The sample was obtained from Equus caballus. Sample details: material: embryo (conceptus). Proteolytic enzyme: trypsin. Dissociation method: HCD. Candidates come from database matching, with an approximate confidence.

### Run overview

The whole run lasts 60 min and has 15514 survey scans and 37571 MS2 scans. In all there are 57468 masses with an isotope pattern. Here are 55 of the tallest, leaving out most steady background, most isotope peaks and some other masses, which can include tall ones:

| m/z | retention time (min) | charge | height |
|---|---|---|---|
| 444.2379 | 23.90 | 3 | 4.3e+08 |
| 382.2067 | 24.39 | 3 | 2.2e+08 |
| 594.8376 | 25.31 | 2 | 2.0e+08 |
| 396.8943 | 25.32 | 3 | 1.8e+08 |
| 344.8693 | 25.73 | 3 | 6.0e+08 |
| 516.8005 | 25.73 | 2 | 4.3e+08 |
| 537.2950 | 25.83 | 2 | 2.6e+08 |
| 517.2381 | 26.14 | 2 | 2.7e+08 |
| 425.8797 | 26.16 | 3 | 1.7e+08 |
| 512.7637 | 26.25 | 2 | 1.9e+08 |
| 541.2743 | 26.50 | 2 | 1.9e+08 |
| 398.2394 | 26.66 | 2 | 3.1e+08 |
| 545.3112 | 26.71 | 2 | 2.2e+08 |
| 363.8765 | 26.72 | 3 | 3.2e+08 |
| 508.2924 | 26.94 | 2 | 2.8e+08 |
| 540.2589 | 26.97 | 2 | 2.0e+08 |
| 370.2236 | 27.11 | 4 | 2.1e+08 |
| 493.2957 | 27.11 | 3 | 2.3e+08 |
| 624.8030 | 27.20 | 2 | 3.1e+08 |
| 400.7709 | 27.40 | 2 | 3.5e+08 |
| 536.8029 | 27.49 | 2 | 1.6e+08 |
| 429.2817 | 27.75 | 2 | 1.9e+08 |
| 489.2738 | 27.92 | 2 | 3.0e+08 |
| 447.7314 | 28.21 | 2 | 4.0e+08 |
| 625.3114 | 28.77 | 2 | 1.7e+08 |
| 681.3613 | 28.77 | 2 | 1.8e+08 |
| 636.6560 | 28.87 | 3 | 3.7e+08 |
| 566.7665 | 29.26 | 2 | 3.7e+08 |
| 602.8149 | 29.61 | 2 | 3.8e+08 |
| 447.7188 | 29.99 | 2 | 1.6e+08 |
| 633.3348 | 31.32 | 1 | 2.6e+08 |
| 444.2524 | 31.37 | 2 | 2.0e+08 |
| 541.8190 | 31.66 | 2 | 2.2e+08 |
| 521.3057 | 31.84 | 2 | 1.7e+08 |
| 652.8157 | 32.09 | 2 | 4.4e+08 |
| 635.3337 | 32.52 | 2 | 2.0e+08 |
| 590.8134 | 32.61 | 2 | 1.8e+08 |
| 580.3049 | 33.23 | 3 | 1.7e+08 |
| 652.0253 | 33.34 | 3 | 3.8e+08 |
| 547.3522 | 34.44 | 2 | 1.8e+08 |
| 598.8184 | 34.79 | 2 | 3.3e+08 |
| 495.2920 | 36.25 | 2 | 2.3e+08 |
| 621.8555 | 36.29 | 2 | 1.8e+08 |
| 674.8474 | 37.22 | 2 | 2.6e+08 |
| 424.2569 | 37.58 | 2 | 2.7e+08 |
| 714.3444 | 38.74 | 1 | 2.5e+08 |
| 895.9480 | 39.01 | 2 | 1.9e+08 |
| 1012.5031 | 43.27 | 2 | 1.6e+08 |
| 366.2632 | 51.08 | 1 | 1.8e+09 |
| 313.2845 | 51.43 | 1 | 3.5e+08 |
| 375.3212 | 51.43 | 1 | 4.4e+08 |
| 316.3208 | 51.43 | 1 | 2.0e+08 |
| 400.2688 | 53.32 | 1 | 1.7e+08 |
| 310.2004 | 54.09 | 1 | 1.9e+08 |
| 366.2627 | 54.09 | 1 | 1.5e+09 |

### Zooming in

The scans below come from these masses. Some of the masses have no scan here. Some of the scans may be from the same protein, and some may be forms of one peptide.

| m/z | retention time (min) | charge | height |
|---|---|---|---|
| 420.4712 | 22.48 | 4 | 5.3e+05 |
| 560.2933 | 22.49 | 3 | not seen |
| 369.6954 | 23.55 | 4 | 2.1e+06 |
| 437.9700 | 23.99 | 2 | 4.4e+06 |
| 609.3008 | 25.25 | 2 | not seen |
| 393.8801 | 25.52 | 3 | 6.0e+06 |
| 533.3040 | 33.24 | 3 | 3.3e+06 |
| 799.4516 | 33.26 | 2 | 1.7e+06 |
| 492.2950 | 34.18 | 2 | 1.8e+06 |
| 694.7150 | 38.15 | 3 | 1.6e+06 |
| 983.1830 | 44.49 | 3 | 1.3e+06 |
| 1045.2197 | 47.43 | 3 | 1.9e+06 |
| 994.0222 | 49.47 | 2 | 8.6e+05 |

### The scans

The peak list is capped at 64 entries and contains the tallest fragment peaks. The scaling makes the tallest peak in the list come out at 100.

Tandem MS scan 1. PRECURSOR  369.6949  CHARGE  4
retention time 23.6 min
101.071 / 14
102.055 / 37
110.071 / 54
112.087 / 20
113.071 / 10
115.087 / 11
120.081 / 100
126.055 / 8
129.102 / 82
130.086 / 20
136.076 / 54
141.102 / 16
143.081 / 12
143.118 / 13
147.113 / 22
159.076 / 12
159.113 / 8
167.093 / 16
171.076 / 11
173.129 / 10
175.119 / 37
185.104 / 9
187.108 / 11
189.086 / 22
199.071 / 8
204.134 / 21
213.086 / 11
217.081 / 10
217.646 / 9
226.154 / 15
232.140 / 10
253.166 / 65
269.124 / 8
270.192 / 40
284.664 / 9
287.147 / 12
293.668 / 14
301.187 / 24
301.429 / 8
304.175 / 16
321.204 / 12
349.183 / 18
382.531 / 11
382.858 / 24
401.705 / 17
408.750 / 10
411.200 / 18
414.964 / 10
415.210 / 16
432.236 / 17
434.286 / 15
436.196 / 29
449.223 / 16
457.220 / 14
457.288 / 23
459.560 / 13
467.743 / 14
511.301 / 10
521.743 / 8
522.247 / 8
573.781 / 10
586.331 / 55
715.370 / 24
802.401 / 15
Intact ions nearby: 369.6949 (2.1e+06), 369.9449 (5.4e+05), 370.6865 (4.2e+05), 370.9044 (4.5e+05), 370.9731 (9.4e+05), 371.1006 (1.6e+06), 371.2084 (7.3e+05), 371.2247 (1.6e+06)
Candidates, best first: no peptide assigned

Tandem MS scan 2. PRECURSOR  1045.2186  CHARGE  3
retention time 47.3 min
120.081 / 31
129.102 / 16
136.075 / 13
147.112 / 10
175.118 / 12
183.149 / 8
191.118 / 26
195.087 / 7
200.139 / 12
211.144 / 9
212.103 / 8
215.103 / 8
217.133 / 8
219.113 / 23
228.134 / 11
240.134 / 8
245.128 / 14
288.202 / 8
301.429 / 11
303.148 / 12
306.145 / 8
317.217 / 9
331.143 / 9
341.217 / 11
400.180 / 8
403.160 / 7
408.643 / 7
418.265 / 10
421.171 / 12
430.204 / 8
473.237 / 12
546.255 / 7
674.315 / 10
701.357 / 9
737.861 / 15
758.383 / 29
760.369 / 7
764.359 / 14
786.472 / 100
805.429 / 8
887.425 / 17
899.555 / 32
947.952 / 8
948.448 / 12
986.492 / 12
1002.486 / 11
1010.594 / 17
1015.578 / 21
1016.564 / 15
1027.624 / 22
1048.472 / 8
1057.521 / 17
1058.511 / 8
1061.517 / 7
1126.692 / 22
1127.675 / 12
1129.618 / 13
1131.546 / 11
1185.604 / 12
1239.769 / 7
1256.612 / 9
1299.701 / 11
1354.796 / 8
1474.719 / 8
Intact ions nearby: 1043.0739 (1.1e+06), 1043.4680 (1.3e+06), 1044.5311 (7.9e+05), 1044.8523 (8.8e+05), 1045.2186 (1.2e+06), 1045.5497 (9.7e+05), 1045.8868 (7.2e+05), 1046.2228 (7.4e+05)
Candidates, best first: {"AFSDPFVEAEKPNLAYDIVQLPTGLTGIK": "probable"}
Protein: Heat shock 70 kDa protein 4 (HSPA4, F6YZJ4)
Interpreted peaks:
imm(F) 120.08
y1-18 129.10
imm(Y) 136.08
y1 147.11
internal-LP-28 183.15
a2 191.12
internal-NL-28 200.14
internal-LP 211.14
internal-PN 212.10
internal-PF-28 217.13
b2 219.11
internal-NL 228.13
internal-PF 245.13
b3 306.15
y3 317.22
internal-IVQ 341.22
b4-18 403.16
y4 418.27
b4 421.17
internal-PFVE 473.24
internal-PNLAYD 674.32
b7 764.36
y8 786.47
y9 899.56
b17^2 947.95
b17^2 iso1 948.45
y10-17 1010.59
y10 1027.62
y11 1126.69
y12 1239.77
y24-18^2 1299.70
y13 1354.80

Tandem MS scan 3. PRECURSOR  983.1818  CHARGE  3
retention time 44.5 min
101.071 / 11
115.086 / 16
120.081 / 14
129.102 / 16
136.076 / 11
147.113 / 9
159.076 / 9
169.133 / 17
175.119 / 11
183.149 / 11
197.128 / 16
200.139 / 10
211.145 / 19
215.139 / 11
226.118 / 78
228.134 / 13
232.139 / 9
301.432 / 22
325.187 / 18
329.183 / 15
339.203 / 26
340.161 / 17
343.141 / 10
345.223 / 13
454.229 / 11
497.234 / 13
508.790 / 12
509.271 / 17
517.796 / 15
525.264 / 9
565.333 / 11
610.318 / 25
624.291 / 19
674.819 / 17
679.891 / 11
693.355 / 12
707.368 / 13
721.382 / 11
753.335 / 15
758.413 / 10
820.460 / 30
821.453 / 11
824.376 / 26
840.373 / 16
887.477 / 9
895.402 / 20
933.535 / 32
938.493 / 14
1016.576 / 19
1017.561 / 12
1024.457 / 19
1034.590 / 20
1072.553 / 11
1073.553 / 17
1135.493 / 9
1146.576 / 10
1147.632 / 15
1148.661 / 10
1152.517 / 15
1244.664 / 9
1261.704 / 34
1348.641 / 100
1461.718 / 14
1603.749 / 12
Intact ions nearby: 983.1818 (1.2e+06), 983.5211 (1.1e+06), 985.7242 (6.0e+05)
Candidates, best first: {"LPIPDGQVITINPQLPVQEAAEDYAQK": "confident"}
Protein: 6-phosphogluconolactonase (PGLS, F6RL46)
Interpreted peaks:
imm(Q) 101.07
y1-18 129.10
imm(Y) 136.08
y1 147.11
internal-PV-28 169.13
a2 183.15
internal-PV 197.13
internal-QV-28 200.14
b2 211.15
internal-IT 215.14
internal-PQ 226.12
internal-QV 228.13
internal-INP 325.19
y3-17 329.18
internal-PQL 339.20
internal-NPQ 340.16
internal-PVQE 454.23
internal-PDGQV 497.23
y4 509.27
internal-PVQEA 525.26
internal-PDGQVI 610.32
y5 624.29
y12^2 674.82
b7 721.38
y6 753.34
b8 820.46
y7 824.38
y8 895.40
b9 933.54
b10-18 1016.58
b10-17 1017.56
y9 1024.46
b10 1034.59
y10-17 1135.49
y10 1152.52
b12-17 1244.66
b12 1261.70
y12 1348.64
y13 1461.72

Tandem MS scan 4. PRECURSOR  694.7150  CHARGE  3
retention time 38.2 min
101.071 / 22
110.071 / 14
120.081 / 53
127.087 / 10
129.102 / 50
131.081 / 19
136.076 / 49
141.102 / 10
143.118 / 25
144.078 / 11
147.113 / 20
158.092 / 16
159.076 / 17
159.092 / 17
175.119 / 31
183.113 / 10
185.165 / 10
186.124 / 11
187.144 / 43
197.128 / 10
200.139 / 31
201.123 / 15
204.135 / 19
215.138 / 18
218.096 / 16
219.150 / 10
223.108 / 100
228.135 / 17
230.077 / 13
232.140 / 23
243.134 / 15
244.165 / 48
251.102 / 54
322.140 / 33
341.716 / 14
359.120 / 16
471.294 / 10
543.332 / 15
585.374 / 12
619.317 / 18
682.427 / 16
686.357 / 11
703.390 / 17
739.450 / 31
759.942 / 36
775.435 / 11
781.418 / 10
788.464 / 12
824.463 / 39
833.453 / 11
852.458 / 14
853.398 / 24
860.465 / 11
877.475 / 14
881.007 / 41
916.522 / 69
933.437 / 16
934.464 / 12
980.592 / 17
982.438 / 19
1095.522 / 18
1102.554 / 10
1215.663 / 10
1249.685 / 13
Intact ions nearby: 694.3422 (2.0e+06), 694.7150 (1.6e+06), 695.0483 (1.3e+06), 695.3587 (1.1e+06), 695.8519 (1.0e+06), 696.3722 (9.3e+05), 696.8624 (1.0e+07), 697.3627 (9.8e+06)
Candidates, best first: {"SYALELRPGDLQGPPIISR": "confident"}
Protein: ADAM metallopeptidase domain 15 (ADAM15, A0A5F5PT72)
Interpreted peaks:
imm(Q) 101.07
imm(Y) 136.08
y1-17 158.09
y1 175.12
internal-IS-18 183.11
internal-IS 201.12
internal-LE-28 215.14
a2 223.11
internal-LE 243.13
b2 251.10
b3 322.14
y6^2 341.72
y4-17 471.29
y5 585.37
y6 682.43
y7 739.45
y14^2 759.94
y15^2 824.46
b7 833.45
y16^2 881.01
y17^2 916.52
y9 980.59
b10 1102.55
y12 1249.69

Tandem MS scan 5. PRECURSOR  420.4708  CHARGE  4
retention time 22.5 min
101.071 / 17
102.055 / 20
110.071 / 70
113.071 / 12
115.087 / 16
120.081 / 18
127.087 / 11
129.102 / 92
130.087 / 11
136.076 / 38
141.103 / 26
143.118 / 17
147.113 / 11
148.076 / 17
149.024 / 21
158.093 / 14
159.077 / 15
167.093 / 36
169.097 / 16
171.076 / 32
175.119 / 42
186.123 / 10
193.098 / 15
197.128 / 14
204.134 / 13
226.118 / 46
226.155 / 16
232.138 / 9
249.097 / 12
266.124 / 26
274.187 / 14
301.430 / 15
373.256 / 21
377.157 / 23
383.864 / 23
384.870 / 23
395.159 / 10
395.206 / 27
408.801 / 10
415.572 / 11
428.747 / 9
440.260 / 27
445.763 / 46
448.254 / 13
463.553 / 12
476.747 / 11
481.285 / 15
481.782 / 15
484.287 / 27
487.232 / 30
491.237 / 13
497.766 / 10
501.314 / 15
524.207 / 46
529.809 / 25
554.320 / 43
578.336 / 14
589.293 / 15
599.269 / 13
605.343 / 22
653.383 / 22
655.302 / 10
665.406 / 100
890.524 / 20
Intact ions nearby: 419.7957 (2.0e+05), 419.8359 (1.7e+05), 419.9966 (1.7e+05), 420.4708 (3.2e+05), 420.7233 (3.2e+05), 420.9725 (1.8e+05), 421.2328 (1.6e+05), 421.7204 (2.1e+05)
Candidates, best first: {"HQEEPPAPQPKPAPR": "confident"}
Protein: Tight junction protein 2 (TJP2, A0A3Q2HXA2)
Interpreted peaks:
imm(Q) 101.07
imm(E) 102.06
imm(H) 110.07
y1-17 158.09
y1 175.12
b2-17 249.10
b2 266.12
b3-18 377.16
y4 440.26
y8^2 445.76
y9^2 481.29
b4 524.21
y10^2 529.81
y11^2 578.34
y6 665.41
y8 890.52

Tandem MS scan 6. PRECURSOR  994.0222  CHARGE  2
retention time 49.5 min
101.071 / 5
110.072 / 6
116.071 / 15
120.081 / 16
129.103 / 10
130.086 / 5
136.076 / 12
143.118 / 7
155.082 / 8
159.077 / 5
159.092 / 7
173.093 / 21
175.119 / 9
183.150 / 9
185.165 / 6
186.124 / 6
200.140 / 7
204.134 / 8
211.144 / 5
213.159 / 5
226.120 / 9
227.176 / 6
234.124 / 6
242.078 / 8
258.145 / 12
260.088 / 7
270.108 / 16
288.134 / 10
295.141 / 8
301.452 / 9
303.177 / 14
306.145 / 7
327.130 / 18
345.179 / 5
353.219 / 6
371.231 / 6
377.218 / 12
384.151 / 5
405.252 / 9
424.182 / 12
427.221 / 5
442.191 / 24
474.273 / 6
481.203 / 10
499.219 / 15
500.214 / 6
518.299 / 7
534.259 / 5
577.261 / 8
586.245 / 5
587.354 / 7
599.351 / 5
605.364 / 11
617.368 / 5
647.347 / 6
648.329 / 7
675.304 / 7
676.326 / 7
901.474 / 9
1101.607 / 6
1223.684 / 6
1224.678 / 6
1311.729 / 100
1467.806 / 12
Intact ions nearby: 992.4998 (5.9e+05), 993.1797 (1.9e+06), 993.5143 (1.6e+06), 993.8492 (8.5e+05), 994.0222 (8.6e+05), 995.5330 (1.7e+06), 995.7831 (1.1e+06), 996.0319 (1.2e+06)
Candidates, best first: {"DSGLFGVPLTVLLEQDQR": "probable"}
Protein: Rho GTPase-activating protein 18 (ARHGAP18, A0A3Q2HTR2)
Interpreted peaks:
imm(Q) 101.07
imm(F) 120.08
y1 175.12
b3-18 242.08
internal-SGL 258.15
b3 260.09
y2 303.18
b6 577.26
y5 675.30
b7 676.33
y7 901.47
y11 1311.73
y13 1467.81

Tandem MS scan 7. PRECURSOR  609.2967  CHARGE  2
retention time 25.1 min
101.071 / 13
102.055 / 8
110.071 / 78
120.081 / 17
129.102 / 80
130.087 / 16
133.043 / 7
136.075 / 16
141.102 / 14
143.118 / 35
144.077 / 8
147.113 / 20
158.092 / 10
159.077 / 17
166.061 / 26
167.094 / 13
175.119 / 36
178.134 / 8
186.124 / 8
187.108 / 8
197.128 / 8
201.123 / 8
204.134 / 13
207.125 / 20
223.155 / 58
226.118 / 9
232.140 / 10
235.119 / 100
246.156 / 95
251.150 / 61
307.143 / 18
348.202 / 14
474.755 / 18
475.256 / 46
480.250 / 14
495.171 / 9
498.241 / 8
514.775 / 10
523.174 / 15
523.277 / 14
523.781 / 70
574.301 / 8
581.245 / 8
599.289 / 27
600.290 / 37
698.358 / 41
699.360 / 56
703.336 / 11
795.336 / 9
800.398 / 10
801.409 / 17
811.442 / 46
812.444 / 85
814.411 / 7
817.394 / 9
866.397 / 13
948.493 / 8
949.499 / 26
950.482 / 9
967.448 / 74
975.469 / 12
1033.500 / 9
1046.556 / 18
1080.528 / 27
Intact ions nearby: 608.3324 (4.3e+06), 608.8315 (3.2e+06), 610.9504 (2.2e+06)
Candidates, best first: {"HLTYENVE[Carbamidomethyl]R": "possible", "HLTYE[Carbamidomethyl]NVER": "unlikely"}
The site of the modification is ambiguous.
Protein: small monomeric GTPase (RAB11A, K9KCI9), if the peptide is right
Interpreted peaks, assuming the first:
imm(E) 102.06
imm(H) 110.07
imm(Y) 136.08
y1-17 158.09
y1 175.12
a2 223.16
b2 251.15
precursor-18^2 600.29
y5 703.34
y6 866.40
y7 967.45
y8 1080.53

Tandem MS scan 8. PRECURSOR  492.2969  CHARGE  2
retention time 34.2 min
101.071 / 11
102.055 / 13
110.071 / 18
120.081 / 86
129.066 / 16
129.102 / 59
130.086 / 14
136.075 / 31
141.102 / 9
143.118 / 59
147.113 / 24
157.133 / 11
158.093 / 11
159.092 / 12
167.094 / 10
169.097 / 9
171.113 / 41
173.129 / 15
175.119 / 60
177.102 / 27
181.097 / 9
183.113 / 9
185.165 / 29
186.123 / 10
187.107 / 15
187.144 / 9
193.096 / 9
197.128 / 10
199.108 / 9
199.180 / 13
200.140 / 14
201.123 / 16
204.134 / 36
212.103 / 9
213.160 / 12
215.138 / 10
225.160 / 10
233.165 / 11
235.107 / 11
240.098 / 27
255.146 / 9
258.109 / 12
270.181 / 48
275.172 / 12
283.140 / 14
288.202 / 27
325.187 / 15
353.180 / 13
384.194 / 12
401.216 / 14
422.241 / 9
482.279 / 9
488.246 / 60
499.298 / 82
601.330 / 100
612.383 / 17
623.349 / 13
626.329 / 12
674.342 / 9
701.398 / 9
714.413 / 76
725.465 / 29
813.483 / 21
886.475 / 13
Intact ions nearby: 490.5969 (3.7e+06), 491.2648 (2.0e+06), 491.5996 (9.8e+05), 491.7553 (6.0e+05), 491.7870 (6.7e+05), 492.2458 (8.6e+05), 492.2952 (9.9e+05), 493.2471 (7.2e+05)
Candidates, best first: {"GLVILSPER": "confident"}
Protein: ADAM metallopeptidase domain 15 (ADAM15, A0A5F5PT72)
Interpreted peaks:
imm(E) 102.06
a2 143.12
y1-17 158.09
b2 171.11
y1 175.12
b3 270.18
y3 401.22
y4 488.25
y5 601.33
y6 714.41
y7 813.48

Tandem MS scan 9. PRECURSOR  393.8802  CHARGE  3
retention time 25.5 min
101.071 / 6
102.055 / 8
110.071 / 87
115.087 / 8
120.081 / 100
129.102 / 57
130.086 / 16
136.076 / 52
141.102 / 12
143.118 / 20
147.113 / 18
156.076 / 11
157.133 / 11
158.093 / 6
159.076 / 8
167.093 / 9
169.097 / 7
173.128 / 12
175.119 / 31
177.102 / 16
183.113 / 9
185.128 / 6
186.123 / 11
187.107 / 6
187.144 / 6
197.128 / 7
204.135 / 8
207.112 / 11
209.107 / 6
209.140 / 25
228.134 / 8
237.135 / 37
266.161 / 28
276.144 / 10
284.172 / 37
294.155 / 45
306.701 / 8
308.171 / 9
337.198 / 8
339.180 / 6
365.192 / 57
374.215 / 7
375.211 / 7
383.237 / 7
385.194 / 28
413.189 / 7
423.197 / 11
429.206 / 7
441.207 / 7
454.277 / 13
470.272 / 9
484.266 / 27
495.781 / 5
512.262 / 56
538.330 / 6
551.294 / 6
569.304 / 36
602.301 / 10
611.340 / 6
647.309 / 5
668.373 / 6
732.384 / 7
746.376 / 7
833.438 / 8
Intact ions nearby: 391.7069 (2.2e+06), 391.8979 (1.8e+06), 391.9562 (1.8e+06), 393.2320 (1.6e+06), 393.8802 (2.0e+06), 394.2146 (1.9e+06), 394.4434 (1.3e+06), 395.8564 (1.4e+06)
Candidates, best first: {"HVGAFVDAVHK": "confident"}
Protein: Uroporphyrinogen decarboxylase (UROD, A0A3Q2I0X0)
Interpreted peaks:
imm(H) 110.07
imm(F) 120.08
y1-18 129.10
y1-17 130.09
y1 147.11
a2 209.14
internal-VGA 228.13
b2 237.14
a3 266.16
b3-18 276.14
y2 284.17
b3 294.16
internal-AVH 308.17
a4 337.20
b4 365.19
y3 383.24
internal-DAVH 423.20
y4 454.28
a5 484.27
b5 512.26
y5-18 551.29
y5 569.30
y6 668.37

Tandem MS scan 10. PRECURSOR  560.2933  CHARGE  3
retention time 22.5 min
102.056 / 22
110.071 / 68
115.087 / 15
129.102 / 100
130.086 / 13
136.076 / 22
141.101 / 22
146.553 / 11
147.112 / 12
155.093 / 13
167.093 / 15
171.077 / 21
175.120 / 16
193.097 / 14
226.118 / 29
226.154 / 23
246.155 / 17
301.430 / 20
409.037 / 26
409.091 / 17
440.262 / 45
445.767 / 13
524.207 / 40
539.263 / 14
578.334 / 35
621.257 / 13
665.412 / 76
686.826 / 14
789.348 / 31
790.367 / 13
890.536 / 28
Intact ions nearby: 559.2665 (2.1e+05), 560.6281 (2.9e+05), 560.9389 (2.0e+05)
The same neutral mass as scan 5, in a different charge state and at about the same time. Recurring here: scan 5's b4, y1, y4, y6, y8, y8^2 and y11^2.
Candidates, best first: {"HQEEPPAPQPKPAPR": "probable"}
Protein: Tight junction protein 2 (TJP2, A0A3Q2HXA2)
Interpreted peaks:
imm(E) 102.06
imm(H) 110.07
y1 175.12
internal-PQ 226.12
internal-PK 226.15
y4 440.26
y8^2 445.77
b4 524.21
y11^2 578.33
b5 621.26
y6 665.41
b7 789.35
y8 890.54

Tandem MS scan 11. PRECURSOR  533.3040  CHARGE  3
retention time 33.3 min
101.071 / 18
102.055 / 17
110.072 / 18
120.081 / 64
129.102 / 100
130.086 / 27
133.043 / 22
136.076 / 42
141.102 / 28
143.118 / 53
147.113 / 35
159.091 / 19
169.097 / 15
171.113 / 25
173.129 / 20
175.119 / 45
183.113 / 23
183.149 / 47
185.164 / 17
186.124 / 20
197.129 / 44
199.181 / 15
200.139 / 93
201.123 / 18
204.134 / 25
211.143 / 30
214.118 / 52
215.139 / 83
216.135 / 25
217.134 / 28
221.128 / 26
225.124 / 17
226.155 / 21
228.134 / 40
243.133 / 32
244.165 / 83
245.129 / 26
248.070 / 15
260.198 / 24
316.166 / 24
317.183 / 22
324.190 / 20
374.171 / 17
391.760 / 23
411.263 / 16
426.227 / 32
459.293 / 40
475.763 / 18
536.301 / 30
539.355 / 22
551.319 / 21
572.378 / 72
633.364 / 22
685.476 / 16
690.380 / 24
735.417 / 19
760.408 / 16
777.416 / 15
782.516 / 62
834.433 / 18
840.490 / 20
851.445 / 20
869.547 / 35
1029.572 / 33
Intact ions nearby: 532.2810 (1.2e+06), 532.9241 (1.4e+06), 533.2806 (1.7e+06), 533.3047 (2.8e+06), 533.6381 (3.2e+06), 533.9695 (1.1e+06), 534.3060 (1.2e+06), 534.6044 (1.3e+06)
Candidates, best first: {"ELVNIC[Carbamidomethyl]SPIISKPK": "confident"}
Protein: Heat shock 70 kDa protein 4 (HSPA4, F6YZJ4)
Interpreted peaks:
a1 102.06
y1-18 129.10
y1-17 130.09
imm(C(cam)) 133.04
y1 147.11
a2 215.14
b2-18 225.12
y2-18 226.16
b2 243.13
y2 244.17
b3-18 324.19
y7^2 391.76
internal-SPII 411.26
y4 459.29
internal-PIISK 539.36
b5-18 551.32
y5 572.38
y7 782.52
y8 869.55
y9 1029.57

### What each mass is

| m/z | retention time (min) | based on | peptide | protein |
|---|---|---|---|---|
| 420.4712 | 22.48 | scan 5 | HQEEPPAPQPKPAPR | TJP2 |
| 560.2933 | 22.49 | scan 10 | HQEEPPAPQPKPAPR | TJP2 |
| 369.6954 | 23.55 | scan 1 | no label | - |
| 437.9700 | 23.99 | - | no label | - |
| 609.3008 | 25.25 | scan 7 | HLTYENVE[Carbamidomethyl]R (uncertain) | RAB11A, if the peptide is right |
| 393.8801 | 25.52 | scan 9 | HVGAFVDAVHK | UROD |
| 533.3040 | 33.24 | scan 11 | ELVNIC[Carbamidomethyl]SPIISKPK | HSPA4 |
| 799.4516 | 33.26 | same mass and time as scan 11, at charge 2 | ELVNIC[Carbamidomethyl]SPIISKPK | HSPA4 |
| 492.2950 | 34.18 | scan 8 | GLVILSPER | ADAM15 |
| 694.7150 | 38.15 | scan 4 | SYALELRPGDLQGPPIISR | ADAM15 |
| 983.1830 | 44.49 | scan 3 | LPIPDGQVITINPQLPVQEAAEDYAQK | PGLS |
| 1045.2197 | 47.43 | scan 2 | AFSDPFVEAEKPNLAYDIVQLPTGLTGIK | HSPA4 |
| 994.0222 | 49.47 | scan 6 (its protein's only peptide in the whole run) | DSGLFGVPLTVLLEQDQR | ARHGAP18 (rests on one peptide) |

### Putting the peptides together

- Scans 2 and 11: 2 peptides of Heat shock 70 kDa protein 4 (HSPA4, F6YZJ4). These scans cover residues 74-102 and 774-787 of its 840 residues.
- Scans 4 and 8: 2 peptides of ADAM metallopeptidase domain 15 (ADAM15, A0A5F5PT72). These scans cover residues 138-165 of its 855 residues.